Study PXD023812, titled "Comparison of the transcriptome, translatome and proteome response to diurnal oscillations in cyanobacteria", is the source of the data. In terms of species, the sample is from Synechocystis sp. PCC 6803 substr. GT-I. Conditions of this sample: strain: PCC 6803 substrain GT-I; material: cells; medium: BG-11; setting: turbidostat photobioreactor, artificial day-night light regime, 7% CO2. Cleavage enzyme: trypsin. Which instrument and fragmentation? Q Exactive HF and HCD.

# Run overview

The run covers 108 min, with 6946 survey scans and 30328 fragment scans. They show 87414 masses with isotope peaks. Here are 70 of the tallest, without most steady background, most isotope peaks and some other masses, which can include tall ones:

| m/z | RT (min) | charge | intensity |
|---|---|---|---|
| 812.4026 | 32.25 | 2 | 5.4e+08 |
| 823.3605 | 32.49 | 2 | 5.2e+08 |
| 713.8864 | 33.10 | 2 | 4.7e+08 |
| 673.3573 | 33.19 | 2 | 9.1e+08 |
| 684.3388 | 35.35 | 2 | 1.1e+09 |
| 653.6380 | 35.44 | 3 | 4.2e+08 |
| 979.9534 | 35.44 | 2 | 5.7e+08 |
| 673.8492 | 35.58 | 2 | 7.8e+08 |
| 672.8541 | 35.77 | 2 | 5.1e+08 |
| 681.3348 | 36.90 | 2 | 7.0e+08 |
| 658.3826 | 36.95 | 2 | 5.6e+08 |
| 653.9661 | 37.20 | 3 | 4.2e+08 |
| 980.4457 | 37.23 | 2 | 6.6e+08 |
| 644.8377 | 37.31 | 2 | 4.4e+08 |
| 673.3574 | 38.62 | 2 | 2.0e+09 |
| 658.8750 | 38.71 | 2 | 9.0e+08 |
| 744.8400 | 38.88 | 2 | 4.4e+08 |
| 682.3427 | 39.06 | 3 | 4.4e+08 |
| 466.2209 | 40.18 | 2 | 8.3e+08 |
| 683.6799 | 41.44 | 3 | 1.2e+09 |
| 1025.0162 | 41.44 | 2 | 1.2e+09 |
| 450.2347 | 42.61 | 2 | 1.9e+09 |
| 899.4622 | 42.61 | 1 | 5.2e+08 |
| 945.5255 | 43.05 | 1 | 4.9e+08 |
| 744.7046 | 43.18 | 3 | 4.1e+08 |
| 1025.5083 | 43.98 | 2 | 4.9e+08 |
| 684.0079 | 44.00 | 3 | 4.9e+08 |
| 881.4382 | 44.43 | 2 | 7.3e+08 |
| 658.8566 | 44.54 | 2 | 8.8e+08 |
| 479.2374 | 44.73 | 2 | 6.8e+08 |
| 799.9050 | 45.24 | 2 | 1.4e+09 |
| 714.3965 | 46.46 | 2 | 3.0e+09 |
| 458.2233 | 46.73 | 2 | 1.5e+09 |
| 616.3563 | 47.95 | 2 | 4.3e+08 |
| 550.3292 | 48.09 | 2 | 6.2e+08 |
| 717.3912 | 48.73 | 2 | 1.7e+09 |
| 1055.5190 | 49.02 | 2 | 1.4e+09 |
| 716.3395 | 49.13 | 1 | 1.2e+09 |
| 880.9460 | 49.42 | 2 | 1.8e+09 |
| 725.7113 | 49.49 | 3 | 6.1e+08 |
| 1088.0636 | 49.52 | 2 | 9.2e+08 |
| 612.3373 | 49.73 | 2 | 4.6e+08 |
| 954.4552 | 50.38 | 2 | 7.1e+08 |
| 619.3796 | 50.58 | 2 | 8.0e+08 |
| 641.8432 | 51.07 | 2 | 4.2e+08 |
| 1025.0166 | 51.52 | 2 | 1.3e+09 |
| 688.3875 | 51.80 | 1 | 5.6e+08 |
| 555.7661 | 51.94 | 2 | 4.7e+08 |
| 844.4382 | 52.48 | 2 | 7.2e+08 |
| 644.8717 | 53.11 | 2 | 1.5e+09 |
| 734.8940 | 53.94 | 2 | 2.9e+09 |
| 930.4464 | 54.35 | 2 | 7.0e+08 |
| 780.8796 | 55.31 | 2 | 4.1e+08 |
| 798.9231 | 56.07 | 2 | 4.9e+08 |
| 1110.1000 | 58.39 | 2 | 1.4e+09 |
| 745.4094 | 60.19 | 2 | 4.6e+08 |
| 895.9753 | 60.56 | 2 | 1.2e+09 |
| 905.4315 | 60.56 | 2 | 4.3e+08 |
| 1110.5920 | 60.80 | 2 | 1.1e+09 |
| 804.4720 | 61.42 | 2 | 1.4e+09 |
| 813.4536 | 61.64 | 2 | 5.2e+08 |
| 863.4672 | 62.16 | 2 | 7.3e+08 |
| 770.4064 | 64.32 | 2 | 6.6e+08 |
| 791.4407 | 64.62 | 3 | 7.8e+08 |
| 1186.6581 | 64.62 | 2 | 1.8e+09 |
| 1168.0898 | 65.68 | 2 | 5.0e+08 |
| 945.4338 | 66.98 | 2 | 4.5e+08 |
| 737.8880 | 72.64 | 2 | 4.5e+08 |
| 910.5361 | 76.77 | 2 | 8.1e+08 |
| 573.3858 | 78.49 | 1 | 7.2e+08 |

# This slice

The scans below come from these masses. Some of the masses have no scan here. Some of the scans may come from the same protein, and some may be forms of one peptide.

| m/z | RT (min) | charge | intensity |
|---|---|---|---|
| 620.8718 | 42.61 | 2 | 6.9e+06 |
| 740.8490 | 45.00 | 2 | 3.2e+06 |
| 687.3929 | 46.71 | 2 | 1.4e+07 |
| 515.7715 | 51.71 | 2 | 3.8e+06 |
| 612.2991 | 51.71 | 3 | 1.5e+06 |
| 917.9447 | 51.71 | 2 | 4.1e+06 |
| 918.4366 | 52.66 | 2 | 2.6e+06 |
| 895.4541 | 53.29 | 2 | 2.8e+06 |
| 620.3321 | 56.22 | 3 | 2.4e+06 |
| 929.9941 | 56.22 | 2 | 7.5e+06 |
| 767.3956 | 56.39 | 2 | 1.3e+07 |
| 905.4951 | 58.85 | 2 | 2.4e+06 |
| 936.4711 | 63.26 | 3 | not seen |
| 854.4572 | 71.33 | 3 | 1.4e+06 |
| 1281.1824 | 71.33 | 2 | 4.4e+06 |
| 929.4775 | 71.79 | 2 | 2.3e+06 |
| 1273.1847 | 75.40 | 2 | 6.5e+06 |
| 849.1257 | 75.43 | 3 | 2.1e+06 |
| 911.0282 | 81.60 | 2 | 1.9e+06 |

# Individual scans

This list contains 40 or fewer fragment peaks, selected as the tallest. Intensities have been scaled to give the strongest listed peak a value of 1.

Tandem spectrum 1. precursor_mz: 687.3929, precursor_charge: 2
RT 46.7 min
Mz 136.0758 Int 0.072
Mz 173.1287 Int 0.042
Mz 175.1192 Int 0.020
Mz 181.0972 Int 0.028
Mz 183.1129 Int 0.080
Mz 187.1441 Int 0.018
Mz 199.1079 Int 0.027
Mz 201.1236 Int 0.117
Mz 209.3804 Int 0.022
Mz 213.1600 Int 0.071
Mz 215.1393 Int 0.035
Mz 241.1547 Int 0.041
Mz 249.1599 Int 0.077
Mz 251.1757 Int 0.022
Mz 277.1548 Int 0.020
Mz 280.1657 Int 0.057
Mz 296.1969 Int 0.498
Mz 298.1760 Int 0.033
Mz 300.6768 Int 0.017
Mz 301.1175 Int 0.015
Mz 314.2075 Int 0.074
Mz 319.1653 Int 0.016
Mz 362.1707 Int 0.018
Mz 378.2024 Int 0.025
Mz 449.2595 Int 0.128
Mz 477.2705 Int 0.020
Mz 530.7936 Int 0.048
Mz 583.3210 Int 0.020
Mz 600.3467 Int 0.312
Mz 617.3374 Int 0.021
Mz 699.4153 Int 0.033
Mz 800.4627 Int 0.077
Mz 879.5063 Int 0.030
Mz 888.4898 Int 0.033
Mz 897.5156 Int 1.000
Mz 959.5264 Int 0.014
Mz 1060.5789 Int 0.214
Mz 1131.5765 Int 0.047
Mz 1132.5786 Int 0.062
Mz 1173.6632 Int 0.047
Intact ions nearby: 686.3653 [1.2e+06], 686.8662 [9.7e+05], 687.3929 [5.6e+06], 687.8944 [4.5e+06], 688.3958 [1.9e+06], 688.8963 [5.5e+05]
Annotation:
| m/z | ion |
|---|---|
| 175.1192 | y1 +R |
| 600.3467 | y6 |
| 300.6768 | y6²⁺ |
| 699.4153 | y7 +V |
| 800.4627 | y8 +T |
| 897.5156 | y9 +P |
| 449.2595 | y9²⁺ |
| 1060.5789 | y10 +Y |
| 530.7936 | y10²⁺ |
| 1173.6632 | y11 +I |
| 201.1236 | b2 +VT |
| 314.2075 | b3 +I |
| 477.2705 | b4 +Y |
| 583.3210 | y6-NH3 |
| 879.5063 | y9-H2O |
| 183.1129 | b2-H2O |
| 296.1969 | b3-H2O |
| 173.1287 | a2 |
| 181.0972 | internal PT-H2O |
| 187.1441 | internal TI-CO |
| 199.1079 | internal PT |
| 215.1393 | internal TI |
| 249.1599 | internal IY-CO |
| 277.1548 | internal IY |
| 280.1657 | internal PTV-H2O |
| 298.1760 | internal PTV |
| 362.1707 | internal YPT |
| 378.2024 | internal TIY |
| 136.0758 | immonium Y |
Likeliest peptide: VTIYPTVPGIGTR
P(correct): 99%
Could also be: nothing close
From: Virginiamycin B lyase (sll0173, Q55557)

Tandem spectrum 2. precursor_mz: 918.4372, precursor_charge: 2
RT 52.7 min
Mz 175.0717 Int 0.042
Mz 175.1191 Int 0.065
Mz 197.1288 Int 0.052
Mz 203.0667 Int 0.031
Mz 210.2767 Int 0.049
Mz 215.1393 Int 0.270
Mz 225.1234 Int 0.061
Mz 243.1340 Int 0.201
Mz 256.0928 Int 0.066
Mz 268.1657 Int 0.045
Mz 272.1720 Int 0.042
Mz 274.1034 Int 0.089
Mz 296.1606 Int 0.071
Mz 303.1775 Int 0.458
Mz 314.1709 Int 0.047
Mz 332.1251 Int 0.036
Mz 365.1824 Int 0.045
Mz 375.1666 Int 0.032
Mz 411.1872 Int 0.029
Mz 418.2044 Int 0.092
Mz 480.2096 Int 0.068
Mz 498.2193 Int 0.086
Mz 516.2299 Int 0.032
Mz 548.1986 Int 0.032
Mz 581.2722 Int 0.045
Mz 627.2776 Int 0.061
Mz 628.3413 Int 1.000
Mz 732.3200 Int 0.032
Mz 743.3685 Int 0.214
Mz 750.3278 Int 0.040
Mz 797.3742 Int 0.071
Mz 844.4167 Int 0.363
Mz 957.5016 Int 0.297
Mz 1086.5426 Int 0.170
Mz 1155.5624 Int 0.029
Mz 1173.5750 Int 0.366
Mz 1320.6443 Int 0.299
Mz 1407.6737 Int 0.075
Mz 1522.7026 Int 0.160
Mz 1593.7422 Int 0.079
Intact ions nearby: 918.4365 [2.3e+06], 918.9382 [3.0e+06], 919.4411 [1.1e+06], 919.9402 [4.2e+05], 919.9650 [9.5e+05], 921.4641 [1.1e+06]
Annotation:
| m/z | ion |
|---|---|
| 175.1191 | y1 +R |
| 303.1775 | y2 +Q |
| 418.2044 | y3 +D |
| 628.3413 | y5 +PI |
| 743.3685 | y6 +D |
| 844.4167 | y7 +T |
| 957.5016 | y8 +L |
| 1086.5426 | y9 +E |
| 1173.5750 | y10 +S |
| 1320.6443 | y11 +F |
| 1407.6737 | y12 +S |
| 1522.7026 | y13 +N[+0.9840] |
| 1593.7422 | y14 +A |
| 797.3742 | y14²⁺ |
| 243.1340 | b2 +EL |
| 314.1709 | b3 +A |
| 516.2299 | b5 +N[+0.9840]S |
| 750.3278 | b7 +FS |
| 1155.5624 | y10-H2O |
| 225.1234 | b2-H2O |
| 296.1606 | b3-H2O |
| 411.1872 | b4-H2O |
| 498.2193 | b5-H2O |
| 732.3200 | b7-H2O |
| 215.1393 | a2 |
| 175.0717 | internal N[+0.9840]S-CO |
| 203.0667 | internal N[+0.9840]S |
| 256.0928 | internal AN[+0.9840]S-H2O |
| 274.1034 | internal AN[+0.9840]S |
Likeliest peptide: ELAN[+0.9840]SFSELTDPIDQR
P(correct): 99%
Could also be: nothing close
From: Lysine--tRNA ligase (lysS, P73443)

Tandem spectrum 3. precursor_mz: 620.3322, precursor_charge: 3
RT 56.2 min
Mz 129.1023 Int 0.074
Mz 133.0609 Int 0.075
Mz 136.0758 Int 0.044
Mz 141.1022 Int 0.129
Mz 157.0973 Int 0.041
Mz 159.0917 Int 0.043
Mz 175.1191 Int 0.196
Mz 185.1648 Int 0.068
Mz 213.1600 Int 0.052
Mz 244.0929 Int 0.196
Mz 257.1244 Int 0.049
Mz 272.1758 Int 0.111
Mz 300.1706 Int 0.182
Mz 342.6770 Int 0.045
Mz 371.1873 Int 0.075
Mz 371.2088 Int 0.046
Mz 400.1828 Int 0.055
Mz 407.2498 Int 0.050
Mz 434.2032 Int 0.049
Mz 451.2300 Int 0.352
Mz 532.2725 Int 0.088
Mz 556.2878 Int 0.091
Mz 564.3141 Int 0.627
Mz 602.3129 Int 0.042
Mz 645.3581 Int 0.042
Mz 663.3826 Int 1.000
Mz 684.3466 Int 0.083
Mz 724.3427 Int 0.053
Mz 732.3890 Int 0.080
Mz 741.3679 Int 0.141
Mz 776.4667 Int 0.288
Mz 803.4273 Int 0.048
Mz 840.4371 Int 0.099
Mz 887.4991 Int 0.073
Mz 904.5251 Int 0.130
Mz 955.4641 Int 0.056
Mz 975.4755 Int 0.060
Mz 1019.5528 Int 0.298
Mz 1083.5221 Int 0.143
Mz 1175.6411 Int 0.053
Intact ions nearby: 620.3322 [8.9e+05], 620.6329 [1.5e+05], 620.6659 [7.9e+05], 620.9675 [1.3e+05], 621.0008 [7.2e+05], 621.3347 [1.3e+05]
Annotation:
| m/z | ion |
|---|---|
| 175.1191 | y1 +R |
| 451.2300 | y3 +FE |
| 564.3141 | y4 +L |
| 663.3826 | y5 +V |
| 776.4667 | y6 +I |
| 904.5251 | y7 +Q |
| 1019.5528 | y8 +D |
| 1175.6411 | y10 +GV |
| 300.1706 | b2 +IW |
| 371.2088 | b3 +A |
| 556.2878 | b5 +GQ |
| 684.3466 | b6 +Q |
| 741.3679 | b7 +G |
| 840.4371 | b8 +V |
| 955.4641 | b9 +D |
| 1083.5221 | b10 +Q |
| 434.2032 | y3-NH3 |
| 887.4991 | y7-NH3 |
| 724.3427 | b7-NH3 |
| 272.1758 | a2 |
| 129.1023 | internal GV-CO |
| 157.0973 | internal GV |
| 185.1648 | internal IV-CO |
| 213.1600 | internal IV |
| 244.0929 | internal DQ |
| 257.1244 | internal QQ |
| 400.1828 | internal QGVD |
| 159.0917 | immonium W |
Likeliest peptide: IWAGQQGVDQIVLFER
P(correct): 99%
Could also be: nothing close
From: Virginiamycin B lyase (sll0173, Q55557)

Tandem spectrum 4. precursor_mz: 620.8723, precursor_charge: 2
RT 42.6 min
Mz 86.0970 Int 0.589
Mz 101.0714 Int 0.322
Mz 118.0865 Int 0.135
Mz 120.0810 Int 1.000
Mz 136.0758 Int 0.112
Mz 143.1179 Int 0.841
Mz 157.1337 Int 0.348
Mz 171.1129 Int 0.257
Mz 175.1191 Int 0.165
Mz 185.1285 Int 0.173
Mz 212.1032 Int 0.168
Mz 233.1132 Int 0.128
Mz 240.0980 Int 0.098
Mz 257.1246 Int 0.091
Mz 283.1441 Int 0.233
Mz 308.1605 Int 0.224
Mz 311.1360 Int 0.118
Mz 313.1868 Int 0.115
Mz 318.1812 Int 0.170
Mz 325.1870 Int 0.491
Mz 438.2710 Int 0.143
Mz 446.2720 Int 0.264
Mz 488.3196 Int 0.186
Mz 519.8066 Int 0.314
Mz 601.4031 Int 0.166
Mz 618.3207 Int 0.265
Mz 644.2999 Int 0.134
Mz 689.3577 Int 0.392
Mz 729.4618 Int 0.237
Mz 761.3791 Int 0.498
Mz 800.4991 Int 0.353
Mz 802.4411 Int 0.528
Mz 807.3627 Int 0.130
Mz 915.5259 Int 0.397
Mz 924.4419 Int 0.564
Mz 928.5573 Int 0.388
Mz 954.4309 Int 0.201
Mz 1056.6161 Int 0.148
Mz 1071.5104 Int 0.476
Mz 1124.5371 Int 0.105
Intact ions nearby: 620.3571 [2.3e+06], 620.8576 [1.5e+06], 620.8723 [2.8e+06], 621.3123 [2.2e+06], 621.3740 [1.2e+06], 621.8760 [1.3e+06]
Annotation:
| m/z | ion |
|---|---|
| 175.1191 | y1 +R |
| 488.3196 | y4 +SLL |
| 601.4031 | y5 +L |
| 729.4618 | y6 +Q |
| 800.4991 | y7 +A |
| 928.5573 | y8 +Q |
| 1056.6161 | y9 +Q |
| 185.1285 | b2 +AL |
| 313.1868 | b3 +Q |
| 519.8066 | y9-H2O²⁺ |
| 157.1337 | a2 |
| 86.0970 | immonium L/I |
| 101.0714 | immonium Q |
Likeliest peptide: ALQQAQLSLLR
P(correct): 99%
Could also be: nothing close
From: Slr1753 protein (slr1753, P73032)
Probably mixed in: GIFYGRVDTDV [z=2] - y1 118.0865, b2 171.1129, y2 233.1132, b3 318.1812, y7 761.3791, y8 924.4419, y9 1071.5104, b10 1124.5371

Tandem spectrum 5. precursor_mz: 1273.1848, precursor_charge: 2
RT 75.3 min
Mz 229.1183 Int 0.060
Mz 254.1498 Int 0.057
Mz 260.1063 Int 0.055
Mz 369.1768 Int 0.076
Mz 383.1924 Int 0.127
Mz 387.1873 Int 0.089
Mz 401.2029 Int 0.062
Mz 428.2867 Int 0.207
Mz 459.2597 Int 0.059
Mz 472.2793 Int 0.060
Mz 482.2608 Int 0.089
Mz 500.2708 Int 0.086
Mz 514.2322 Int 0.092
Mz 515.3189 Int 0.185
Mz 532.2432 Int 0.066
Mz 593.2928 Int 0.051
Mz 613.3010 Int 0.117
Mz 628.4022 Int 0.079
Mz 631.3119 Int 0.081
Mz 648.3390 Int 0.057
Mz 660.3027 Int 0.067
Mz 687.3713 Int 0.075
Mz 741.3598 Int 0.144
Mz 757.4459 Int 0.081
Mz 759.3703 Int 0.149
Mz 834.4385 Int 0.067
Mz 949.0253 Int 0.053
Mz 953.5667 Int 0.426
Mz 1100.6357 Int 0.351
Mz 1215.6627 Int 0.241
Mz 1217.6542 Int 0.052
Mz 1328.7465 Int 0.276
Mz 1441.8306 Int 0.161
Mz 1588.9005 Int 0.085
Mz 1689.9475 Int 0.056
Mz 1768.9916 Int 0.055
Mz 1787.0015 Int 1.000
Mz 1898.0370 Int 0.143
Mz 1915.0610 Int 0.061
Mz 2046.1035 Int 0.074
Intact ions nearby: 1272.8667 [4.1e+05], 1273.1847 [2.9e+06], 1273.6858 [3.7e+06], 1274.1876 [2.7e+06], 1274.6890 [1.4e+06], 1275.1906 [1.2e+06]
Annotation:
| m/z | ion |
|---|---|
| 428.2867 | y4 |
| 515.3189 | y5 +S |
| 628.4022 | y6 +I |
| 757.4459 | y7 +E |
| 953.5667 | y9 +PV |
| 1100.6357 | y10 +F |
| 1215.6627 | y11 +D |
| 1328.7465 | y12 +I |
| 1441.8306 | y13 +I |
| 1588.9005 | y14 +F |
| 1689.9475 | y15 +T |
| 1787.0015 | y16 +P |
| 1915.0610 | y17 +Q |
| 2046.1035 | y18 +M |
| 229.1183 | b2 +VE |
| 387.1873 | b4 +GT |
| 500.2708 | b5 +L |
| 631.3119 | b6 +M |
| 759.3703 | b7 +Q |
| 1768.9916 | y16-H2O |
| 1898.0370 | y17-NH3 |
| 949.0253 | y17-H2O²⁺ |
| 369.1768 | b4-H2O |
| 482.2608 | b5-H2O |
| 613.3010 | b6-H2O |
| 741.3598 | b7-H2O |
| 472.2793 | a5 |
| 260.1063 | internal MQ |
| 401.2029 | internal EGTL |
| 459.2597 | internal PTFI |
| 687.3713 | internal PTFIID |
Likeliest peptide: VEGTLMQPTFIIDFPVEISPLAK
P(correct): 99%
Could also be: nothing close
From: Lysine--tRNA ligase (lysS, P73443)

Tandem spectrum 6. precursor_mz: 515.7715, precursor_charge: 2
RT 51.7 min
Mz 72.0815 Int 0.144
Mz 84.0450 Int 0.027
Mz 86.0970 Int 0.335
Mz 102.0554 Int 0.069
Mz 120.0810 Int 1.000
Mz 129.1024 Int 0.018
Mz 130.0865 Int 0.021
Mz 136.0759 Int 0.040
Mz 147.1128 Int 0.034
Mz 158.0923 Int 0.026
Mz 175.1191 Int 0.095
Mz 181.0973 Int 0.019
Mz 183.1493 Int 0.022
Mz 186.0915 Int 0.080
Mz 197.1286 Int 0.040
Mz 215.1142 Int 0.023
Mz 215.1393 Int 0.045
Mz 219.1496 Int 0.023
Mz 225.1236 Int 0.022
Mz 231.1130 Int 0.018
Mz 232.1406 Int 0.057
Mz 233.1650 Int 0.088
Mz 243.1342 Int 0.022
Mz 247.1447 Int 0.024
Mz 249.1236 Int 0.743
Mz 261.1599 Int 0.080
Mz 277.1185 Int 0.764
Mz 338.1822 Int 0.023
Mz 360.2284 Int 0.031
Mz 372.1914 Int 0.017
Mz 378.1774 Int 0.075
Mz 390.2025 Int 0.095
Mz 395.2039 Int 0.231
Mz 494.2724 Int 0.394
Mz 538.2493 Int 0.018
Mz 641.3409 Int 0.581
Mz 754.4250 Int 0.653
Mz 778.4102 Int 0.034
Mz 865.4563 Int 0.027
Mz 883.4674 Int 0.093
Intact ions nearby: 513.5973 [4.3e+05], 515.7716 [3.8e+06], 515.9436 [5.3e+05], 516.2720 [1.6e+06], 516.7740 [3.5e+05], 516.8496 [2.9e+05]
Annotation:
| m/z | ion |
|---|---|
| 175.1191 | y1 +R |
| 232.1406 | y2 +G |
| 395.2039 | y3 +Y |
| 494.2724 | y4 +V |
| 641.3409 | y5 +F |
| 754.4250 | y6 +L |
| 883.4674 | y7 +E |
| 277.1185 | b2 +FE |
| 390.2025 | b3 +L |
| 158.0923 | y1-NH3 |
| 215.1142 | y2-NH3 |
| 378.1774 | y3-NH3 |
| 865.4563 | y7-H2O |
| 372.1914 | b3-H2O |
| 249.1236 | a2 |
| 215.1393 | internal EL-CO |
| 219.1496 | internal FV-CO |
| 225.1236 | internal EL-H2O |
| 233.1650 | internal LF-CO |
| 243.1342 | internal EL |
| 247.1447 | internal FV |
| 261.1599 | internal LF |
| 360.2284 | internal LFV |
| 72.0815 | immonium V |
| 84.0450 | immonium E-H2O |
| 86.0970 | immonium L/I |
| 102.0554 | immonium E |
| 120.0810 | immonium F |
| 136.0759 | immonium Y |
Likeliest peptide: FELFVYGR
P(correct): 99%
Could also be: nothing close
From: Lysine--tRNA ligase (lysS, P73443)

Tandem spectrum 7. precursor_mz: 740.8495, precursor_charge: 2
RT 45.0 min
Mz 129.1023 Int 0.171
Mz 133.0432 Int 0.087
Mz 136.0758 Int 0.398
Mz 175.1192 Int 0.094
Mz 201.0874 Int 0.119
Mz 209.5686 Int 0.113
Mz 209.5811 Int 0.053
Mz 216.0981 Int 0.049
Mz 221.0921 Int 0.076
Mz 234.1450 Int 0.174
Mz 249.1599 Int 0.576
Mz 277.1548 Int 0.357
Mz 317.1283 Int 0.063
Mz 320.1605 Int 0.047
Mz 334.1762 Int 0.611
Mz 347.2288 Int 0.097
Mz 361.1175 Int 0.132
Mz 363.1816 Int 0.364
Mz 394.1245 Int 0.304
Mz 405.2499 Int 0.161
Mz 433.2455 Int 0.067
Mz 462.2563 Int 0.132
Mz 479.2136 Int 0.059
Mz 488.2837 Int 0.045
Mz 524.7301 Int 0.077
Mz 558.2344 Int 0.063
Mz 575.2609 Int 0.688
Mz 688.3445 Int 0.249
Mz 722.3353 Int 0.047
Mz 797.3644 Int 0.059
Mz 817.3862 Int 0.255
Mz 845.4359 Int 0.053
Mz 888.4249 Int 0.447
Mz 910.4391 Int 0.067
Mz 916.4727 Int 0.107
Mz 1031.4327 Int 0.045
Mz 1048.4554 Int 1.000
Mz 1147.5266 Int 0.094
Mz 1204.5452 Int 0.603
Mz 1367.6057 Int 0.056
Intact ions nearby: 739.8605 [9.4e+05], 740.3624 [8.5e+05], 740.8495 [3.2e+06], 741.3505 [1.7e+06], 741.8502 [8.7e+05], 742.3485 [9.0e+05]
Annotation:
| m/z | ion |
|---|---|
| 175.1192 | y1 +R |
| 363.1816 | y3 +GM |
| 575.2609 | y5 +PD |
| 688.3445 | y6 +I |
| 817.3862 | y7 +E |
| 888.4249 | y8 +A |
| 1048.4554 | y9 +C[+57.0215] |
| 524.7301 | y9²⁺ |
| 1147.5266 | y10 +V |
| 1204.5452 | y11 +G |
| 1367.6057 | y12 +Y |
| 277.1548 | b2 +IY |
| 334.1762 | b3 +G |
| 433.2455 | b4 +V |
| 558.2344 | y5-NH3 |
| 1031.4327 | y9-NH3 |
| 249.1599 | a2 |
| 405.2499 | a4 |
| 201.0874 | internal AE |
| 221.0921 | internal YG |
| 317.1283 | internal GVC[+57.0215] |
| 320.1605 | internal YGV |
| 361.1175 | internal C[+57.0215]AE |
| 133.0432 | immonium C(cam) |
| 136.0758 | immonium Y |
Likeliest peptide: IYGVC[+57.0215]AEIPDGMR
P(correct): 99%
Could also be: nothing close
From: Slr1116 protein (slr1116, P72629)

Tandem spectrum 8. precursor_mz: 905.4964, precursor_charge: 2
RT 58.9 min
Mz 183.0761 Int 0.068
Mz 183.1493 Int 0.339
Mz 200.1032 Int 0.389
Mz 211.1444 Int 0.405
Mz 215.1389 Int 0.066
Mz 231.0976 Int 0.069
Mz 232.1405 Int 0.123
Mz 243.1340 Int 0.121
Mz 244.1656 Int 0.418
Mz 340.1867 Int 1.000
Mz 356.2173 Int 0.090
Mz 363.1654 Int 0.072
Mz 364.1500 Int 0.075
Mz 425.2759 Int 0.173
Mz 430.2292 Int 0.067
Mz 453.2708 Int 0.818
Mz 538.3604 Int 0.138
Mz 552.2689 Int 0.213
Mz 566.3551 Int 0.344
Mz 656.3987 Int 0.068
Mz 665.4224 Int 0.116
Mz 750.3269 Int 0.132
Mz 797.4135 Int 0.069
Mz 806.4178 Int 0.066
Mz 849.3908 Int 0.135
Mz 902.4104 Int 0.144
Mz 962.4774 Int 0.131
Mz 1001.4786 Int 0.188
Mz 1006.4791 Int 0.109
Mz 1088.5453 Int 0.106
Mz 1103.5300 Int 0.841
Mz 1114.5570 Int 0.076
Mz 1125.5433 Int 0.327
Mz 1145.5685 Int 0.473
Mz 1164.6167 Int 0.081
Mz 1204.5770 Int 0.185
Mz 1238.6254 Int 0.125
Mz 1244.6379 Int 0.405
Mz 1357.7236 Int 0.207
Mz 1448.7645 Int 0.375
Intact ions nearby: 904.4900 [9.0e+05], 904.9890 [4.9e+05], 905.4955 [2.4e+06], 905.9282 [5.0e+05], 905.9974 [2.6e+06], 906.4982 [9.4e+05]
Annotation:
| m/z | ion |
|---|---|
| 244.1656 | y2 +PK |
| 430.2292 | y4 +AD |
| 656.3987 | y6 +LL |
| 1088.5453 | y10 |
| 1145.5685 | y11 +G |
| 1244.6379 | y12 +V |
| 1357.7236 | y13 +I |
| 211.1444 | b2 +PL |
| 340.1867 | b3 +E |
| 453.2708 | b4 +I |
| 566.3551 | b5 +I |
| 665.4224 | b6 +V |
| 183.1493 | a2 |
| 425.2759 | a4 |
| 538.3604 | a5 |
| 215.1389 | internal LE-CO |
| 243.1340 | internal LE |
| 356.2173 | internal LEI |
Likeliest peptide: PLEIIVGTTDDLLADPK
P(correct): 99%
Could also be: nothing close
From: Slr1753 protein (slr1753, P73032)

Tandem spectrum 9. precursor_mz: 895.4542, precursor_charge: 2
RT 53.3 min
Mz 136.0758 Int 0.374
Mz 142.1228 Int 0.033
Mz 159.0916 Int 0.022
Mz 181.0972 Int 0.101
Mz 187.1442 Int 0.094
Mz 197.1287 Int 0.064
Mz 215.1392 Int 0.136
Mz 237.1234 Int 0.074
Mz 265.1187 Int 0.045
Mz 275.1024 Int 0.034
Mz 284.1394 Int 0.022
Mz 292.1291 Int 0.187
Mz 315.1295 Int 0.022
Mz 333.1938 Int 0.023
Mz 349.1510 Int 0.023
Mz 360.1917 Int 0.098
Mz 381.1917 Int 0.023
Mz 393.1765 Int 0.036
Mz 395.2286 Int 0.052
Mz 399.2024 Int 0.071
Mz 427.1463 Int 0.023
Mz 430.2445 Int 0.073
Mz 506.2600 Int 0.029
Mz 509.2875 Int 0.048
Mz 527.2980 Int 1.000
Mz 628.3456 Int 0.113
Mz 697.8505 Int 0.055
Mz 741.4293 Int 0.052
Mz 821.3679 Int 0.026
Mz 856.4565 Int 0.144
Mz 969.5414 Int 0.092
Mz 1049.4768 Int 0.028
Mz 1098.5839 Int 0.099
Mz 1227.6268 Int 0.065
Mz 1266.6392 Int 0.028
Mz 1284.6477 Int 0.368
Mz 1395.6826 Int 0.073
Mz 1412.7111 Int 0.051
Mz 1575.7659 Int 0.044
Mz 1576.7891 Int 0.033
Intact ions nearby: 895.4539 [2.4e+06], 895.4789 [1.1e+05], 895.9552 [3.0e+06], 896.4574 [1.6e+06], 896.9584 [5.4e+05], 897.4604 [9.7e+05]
Annotation:
| m/z | ion |
|---|---|
| 333.1938 | y2 +WK |
| 430.2445 | y3 +P |
| 527.2980 | y4 +P |
| 628.3456 | y5 +T |
| 741.4293 | y6 +L |
| 856.4565 | y7 +D |
| 969.5414 | y8 +I |
| 1098.5839 | y9 +E |
| 1227.6268 | y10 +E |
| 1284.6477 | y11 +G |
| 1412.7111 | y12 +Q |
| 1575.7659 | y13 +Y |
| 215.1392 | b2 +IT |
| 506.2600 | b4 +YQ |
| 821.3679 | b7 +GEE |
| 1049.4768 | b9 +ID |
| 509.2875 | y4-H2O |
| 1266.6392 | y11-H2O |
| 1395.6826 | y12-NH3 |
| 697.8505 | y12-H2O²⁺ |
| 197.1287 | b2-H2O |
| 360.1917 | b3-H2O |
| 187.1442 | a2 |
| 237.1234 | internal TY-CO |
| 265.1187 | internal TY |
| 284.1394 | internal PW |
| 292.1291 | internal YQ |
| 315.1295 | internal QGE |
| 349.1510 | internal YQG |
| 381.1917 | internal PPW |
| 393.1765 | internal TYQ |
| 136.0758 | immonium Y |
| 159.0916 | immonium W |
Likeliest peptide: ITYQGEEIDLTPPWK
P(correct): 99%
Could also be: nothing close
From: Lysine--tRNA ligase (lysS, P73443)

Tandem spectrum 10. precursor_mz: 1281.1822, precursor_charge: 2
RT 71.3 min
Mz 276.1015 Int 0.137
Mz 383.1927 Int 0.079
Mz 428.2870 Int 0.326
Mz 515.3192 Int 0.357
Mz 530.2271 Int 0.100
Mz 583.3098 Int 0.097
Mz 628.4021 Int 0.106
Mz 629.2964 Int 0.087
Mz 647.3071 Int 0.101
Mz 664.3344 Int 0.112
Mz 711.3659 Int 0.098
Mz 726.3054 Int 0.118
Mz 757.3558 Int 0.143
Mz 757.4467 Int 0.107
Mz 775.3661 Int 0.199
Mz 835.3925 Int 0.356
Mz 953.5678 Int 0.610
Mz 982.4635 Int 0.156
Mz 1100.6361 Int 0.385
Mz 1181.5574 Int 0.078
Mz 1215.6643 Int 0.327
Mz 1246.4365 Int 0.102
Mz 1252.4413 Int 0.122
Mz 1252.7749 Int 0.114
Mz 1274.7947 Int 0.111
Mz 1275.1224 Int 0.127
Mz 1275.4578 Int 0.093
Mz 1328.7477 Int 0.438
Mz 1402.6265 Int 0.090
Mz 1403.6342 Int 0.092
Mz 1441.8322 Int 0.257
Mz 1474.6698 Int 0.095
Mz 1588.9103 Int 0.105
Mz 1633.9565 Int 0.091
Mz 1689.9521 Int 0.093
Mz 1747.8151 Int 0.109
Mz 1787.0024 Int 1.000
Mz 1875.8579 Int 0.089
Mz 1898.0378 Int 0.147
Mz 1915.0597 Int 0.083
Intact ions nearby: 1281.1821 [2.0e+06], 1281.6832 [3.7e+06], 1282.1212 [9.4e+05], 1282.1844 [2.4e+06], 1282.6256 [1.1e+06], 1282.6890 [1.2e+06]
Against scan 5, this peptide measures about 15.99 Da heavier. Shared peaks include scan 5's y10, y11, y12, y13, y14, y15, y16 and y17. Shifted by that mass: that scan's b6 to 647.3071, b7 to 775.3661.
Annotation:
| m/z | ion |
|---|---|
| 428.2870 | y4 |
| 515.3192 | y5 +S |
| 628.4021 | y6 +I |
| 757.4467 | y7 +E |
| 953.5678 | y9 +PV |
| 1100.6361 | y10 +F |
| 1215.6643 | y11 +D |
| 1328.7477 | y12 +I |
| 1441.8322 | y13 +I |
| 1588.9103 | y14 +F |
| 1689.9521 | y15 +T |
| 1787.0024 | y16 +P |
| 1915.0597 | y17 +Q |
| 647.3071 | b6 |
| 775.3661 | b7 +Q |
| 1898.0378 | y17-NH3 |
| 583.3098 | b6-CH4SO |
| 629.2964 | b6-H2O |
| 711.3659 | b7-CH4SO |
| 757.3558 | b7-H2O |
| 276.1015 | internal M[+15.9949]Q |
Likeliest peptide: VEGTLM[+15.9949]QPTFIIDFPVEISPLAK
P(correct): 99%
Could also be: nothing close
From: Lysine--tRNA ligase (lysS, P73443)

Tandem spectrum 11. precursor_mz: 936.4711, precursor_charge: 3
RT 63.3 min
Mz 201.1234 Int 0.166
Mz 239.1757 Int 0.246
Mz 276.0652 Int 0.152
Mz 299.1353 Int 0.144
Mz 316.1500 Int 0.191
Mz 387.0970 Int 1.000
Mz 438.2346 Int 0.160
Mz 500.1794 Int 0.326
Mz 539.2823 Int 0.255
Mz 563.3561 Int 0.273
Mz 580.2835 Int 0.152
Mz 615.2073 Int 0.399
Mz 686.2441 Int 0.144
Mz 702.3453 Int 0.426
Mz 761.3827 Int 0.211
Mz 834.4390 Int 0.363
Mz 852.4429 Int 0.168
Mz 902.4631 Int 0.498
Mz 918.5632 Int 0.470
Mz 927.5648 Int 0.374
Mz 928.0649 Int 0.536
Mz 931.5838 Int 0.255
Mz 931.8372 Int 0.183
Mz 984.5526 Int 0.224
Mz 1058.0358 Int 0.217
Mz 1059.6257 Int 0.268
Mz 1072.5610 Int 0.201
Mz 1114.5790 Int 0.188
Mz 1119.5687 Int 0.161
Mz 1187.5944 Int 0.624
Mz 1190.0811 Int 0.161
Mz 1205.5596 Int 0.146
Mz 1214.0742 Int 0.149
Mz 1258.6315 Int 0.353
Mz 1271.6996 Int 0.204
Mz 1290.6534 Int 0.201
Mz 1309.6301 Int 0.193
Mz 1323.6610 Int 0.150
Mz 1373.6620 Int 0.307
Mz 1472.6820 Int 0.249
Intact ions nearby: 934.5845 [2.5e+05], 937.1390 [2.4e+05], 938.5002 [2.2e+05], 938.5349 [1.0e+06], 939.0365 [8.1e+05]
Annotation:
| m/z | ion |
|---|---|
| 1290.6534 | y11 |
| 852.4429 | y15²⁺ |
| 1190.0811 | y21²⁺ |
| 201.1234 | b2 +SL |
| 316.1500 | b3 +D |
Likeliest peptide: SLDLDEFANVGLDKPIDLM[+15.9949]VLSAC[+57.0215]R
P(correct): 60%
Could also be: nothing close
From: Slr1753 protein (slr1753, P73032), if the peptide is right

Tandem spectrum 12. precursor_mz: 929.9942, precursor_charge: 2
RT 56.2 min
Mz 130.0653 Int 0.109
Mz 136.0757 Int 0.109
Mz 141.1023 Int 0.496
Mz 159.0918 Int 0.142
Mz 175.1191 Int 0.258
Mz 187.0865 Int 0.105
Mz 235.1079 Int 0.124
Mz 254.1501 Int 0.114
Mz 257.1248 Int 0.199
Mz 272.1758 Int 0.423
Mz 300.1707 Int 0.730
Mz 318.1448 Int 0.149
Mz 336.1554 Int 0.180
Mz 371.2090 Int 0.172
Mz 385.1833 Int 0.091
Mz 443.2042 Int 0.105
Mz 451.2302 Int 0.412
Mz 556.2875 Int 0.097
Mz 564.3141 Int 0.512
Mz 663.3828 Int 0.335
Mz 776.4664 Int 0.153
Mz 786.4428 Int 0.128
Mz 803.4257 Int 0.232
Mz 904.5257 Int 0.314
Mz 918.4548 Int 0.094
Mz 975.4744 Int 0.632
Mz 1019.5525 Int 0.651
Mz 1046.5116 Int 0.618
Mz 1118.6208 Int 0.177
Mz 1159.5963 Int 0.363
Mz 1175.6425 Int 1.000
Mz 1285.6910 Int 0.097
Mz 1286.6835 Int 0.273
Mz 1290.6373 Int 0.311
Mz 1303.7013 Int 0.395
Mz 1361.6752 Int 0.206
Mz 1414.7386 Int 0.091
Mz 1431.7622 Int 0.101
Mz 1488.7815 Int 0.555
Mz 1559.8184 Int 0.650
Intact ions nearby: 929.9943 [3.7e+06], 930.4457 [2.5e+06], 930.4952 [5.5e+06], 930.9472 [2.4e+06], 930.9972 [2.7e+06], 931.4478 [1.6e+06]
The same neutral mass as scan 3, at another charge and at about the same time. Shared peaks include that scan's y1, y3, y4, y5, y6, y7, y8 and y10.
Annotation:
| m/z | ion |
|---|---|
| 175.1191 | y1 +R |
| 451.2302 | y3 +FE |
| 564.3141 | y4 +L |
| 663.3828 | y5 +V |
| 776.4664 | y6 +I |
| 904.5257 | y7 +Q |
| 1019.5525 | y8 +D |
| 1118.6208 | y9 +V |
| 1175.6425 | y10 +G |
| 1303.7013 | y11 +Q |
| 1431.7622 | y12 +Q |
| 1488.7815 | y13 +G |
| 1559.8184 | y14 +A |
| 300.1707 | b2 +IW |
| 371.2090 | b3 +A |
| 556.2875 | b5 +GQ |
| 1285.6910 | y11-H2O |
| 1286.6835 | y11-NH3 |
| 1414.7386 | y12-NH3 |
| 272.1758 | a2 |
| 257.1248 | internal QQ |
| 385.1833 | internal AGQQ |
| 443.2042 | internal WAGQ |
| 159.0918 | immonium W |
Likeliest peptide: IWAGQQGVDQIVLFER
P(correct): 99%
Could also be: nothing close
From: Virginiamycin B lyase (sll0173, Q55557)
Probably mixed in: YATYAMLAGDASILDER [z=2] - b2 235.1079, b3 336.1554, y7 803.4257, y8 918.4548, y9 975.4744, y10 1046.5116, y11 1159.5963, y12 1290.6373, y13 1361.6752

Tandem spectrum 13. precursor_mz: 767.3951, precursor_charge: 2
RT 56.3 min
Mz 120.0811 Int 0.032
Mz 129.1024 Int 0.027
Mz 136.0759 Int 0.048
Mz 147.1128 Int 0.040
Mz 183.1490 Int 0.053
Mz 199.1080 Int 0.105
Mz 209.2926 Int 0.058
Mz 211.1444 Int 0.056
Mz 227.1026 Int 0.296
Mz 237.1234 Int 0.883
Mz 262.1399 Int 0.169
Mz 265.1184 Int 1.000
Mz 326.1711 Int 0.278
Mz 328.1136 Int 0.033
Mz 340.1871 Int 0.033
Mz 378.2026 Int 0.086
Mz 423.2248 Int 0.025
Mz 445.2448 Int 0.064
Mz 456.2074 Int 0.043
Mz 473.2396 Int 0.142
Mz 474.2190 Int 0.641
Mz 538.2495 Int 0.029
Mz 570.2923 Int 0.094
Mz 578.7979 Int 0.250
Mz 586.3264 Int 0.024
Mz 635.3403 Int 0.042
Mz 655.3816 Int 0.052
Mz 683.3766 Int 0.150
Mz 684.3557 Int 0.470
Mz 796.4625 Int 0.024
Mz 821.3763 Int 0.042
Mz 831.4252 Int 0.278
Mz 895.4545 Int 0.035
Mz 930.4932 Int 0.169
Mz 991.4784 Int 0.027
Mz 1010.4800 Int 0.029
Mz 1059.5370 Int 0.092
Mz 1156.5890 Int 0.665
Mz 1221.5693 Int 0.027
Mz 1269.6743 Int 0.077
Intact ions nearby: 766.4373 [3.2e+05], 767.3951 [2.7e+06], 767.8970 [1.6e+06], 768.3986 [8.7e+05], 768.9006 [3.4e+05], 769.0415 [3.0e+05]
Annotation:
| m/z | ion |
|---|---|
| 147.1128 | y1 +K |
| 262.1399 | y2 +D |
| 474.2190 | y4 +PD |
| 684.3557 | y6 +PI |
| 831.4252 | y7 +F |
| 930.4932 | y8 +V |
| 1059.5370 | y9 +E |
| 1156.5890 | y10 +P |
| 578.7979 | y10²⁺ |
| 1269.6743 | y11 +L |
| 635.3403 | y11²⁺ |
| 265.1184 | b2 +TY |
| 378.2026 | b3 +L |
| 129.1024 | y1-H2O |
| 456.2074 | y4-H2O |
| 237.1234 | a2 |
| 183.1490 | internal LP-CO |
| 199.1080 | internal PE-CO |
| 211.1444 | internal LP |
| 227.1026 | internal PE |
| 326.1711 | internal PEV |
| 328.1136 | internal PDD |
| 340.1871 | internal LPE |
| 423.2248 | internal PIPD |
| 473.2396 | internal PEVF |
| 538.2495 | internal PIPDD |
| 570.2923 | internal PEVFP |
| 683.3766 | internal PEVFPI |
| 120.0811 | immonium F |
| 136.0759 | immonium Y |
Likeliest peptide: TYLPEVFPIPDDK
P(correct): 99%
Could also be: nothing close
From: Virginiamycin B lyase (sll0173, Q55557)

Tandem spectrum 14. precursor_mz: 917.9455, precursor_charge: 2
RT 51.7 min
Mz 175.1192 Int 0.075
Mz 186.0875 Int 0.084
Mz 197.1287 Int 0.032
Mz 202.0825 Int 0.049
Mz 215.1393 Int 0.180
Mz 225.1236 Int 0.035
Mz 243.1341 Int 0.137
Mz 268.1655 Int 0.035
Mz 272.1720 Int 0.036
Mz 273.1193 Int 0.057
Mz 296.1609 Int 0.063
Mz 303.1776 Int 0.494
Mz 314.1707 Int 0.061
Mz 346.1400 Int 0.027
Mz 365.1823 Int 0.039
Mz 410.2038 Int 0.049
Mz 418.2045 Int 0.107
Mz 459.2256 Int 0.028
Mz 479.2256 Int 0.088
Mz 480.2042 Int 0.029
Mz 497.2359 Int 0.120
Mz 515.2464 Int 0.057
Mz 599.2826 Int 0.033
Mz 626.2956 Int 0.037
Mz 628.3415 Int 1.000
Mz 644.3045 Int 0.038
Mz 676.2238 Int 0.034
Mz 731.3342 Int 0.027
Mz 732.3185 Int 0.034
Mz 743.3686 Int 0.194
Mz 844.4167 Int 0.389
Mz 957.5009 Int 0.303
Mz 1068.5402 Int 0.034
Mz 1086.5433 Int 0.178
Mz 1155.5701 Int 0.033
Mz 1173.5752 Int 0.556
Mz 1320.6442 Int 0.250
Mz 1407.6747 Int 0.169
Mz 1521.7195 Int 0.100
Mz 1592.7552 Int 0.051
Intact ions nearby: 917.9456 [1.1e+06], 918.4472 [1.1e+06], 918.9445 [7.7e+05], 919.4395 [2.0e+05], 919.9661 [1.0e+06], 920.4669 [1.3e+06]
Against scan 2, the neutral mass is about 0.98 Da lighter. Recurring here: that scan's y5, y6, y7, y8, y9, y10, y11 and y12. Moved by the same mass: that scan's b5 to 515.2464, y13 to 1521.7195, y14 to 1592.7552.
Annotation:
| m/z | ion |
|---|---|
| 175.1192 | y1 +R |
| 303.1776 | y2 +Q |
| 418.2045 | y3 +D |
| 628.3415 | y5 +PI |
| 743.3686 | y6 +D |
| 844.4167 | y7 +T |
| 957.5009 | y8 +L |
| 1086.5433 | y9 +E |
| 1173.5752 | y10 +S |
| 1320.6442 | y11 +F |
| 1407.6747 | y12 +S |
| 1521.7195 | y13 +N |
| 1592.7552 | y14 +A |
| 243.1341 | b2 +EL |
| 314.1707 | b3 +A |
| 515.2464 | b5 +NS |
| 1068.5402 | y9-H2O |
| 1155.5701 | y10-H2O |
| 225.1236 | b2-H2O |
| 296.1609 | b3-H2O |
| 410.2038 | b4-H2O |
| 497.2359 | b5-H2O |
| 644.3045 | b6-H2O |
| 731.3342 | b7-H2O |
| 732.3185 | b7-NH3 |
| 215.1393 | a2 |
| 186.0875 | internal AN |
| 202.0825 | internal NS |
| 273.1193 | internal ANS |
Likeliest peptide: ELANSFSELTDPIDQR
P(correct): 99%
Could also be: nothing close
From: Lysine--tRNA ligase (lysS, P73443)

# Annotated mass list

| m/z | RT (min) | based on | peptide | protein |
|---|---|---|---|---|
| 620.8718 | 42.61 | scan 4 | ALQQAQLSLLR | Slr1753 protein (P73032) |
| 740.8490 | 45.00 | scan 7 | IYGVC[+57.0215]AEIPDGMR | Slr1116 protein (P72629) |
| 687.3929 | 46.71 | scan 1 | VTIYPTVPGIGTR | Virginiamycin B lyase (Q55557) |
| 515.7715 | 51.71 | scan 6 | FELFVYGR | lysS |
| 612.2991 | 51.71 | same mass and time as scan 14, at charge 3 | ELANSFSELTDPIDQR | lysS |
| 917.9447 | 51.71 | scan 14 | ELANSFSELTDPIDQR | lysS |
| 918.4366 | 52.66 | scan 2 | ELAN[+0.9840]SFSELTDPIDQR | lysS |
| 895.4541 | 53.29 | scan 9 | ITYQGEEIDLTPPWK | lysS |
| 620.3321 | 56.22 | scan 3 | IWAGQQGVDQIVLFER | Virginiamycin B lyase (Q55557) |
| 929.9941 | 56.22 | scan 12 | IWAGQQGVDQIVLFER | Virginiamycin B lyase (Q55557) |
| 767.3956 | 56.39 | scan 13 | TYLPEVFPIPDDK | Virginiamycin B lyase (Q55557) |
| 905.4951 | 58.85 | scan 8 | PLEIIVGTTDDLLADPK | Slr1753 protein (P73032) |
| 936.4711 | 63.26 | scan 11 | SLDLDEFANVGLDKPIDLM[+15.9949]VLSAC[+57.0215]R (uncertain) | Slr1753 protein (P73032), if the peptide is right |
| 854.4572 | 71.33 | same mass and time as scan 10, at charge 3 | VEGTLM[+15.9949]QPTFIIDFPVEISPLAK | lysS |
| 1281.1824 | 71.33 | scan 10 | VEGTLM[+15.9949]QPTFIIDFPVEISPLAK | lysS |
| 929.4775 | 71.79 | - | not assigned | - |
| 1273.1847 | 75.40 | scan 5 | VEGTLMQPTFIIDFPVEISPLAK | lysS |
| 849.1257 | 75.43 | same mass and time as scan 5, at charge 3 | VEGTLMQPTFIIDFPVEISPLAK | lysS |
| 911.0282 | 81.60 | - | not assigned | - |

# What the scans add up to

- Scans 1, 3, 12 and 13: 3 peptides of Virginiamycin B lyase (sll0173, Q55557). These scans cover residues 54-66, 223-235 and 335-350 of its 352 residues.
- Scans 2, 5, 6, 9, 10 and 14: 4 peptides of Lysine--tRNA ligase (lysS, P73443). These scans cover residues 311-325, 380-402 and 414-437 of its 510 residues.
- Scans 4 and 8: 2 peptides of Slr1753 protein (slr1753, P73032). These scans cover residues 449-465 and 1687-1697 of its 1749 residues. Scan 11 may belong here too.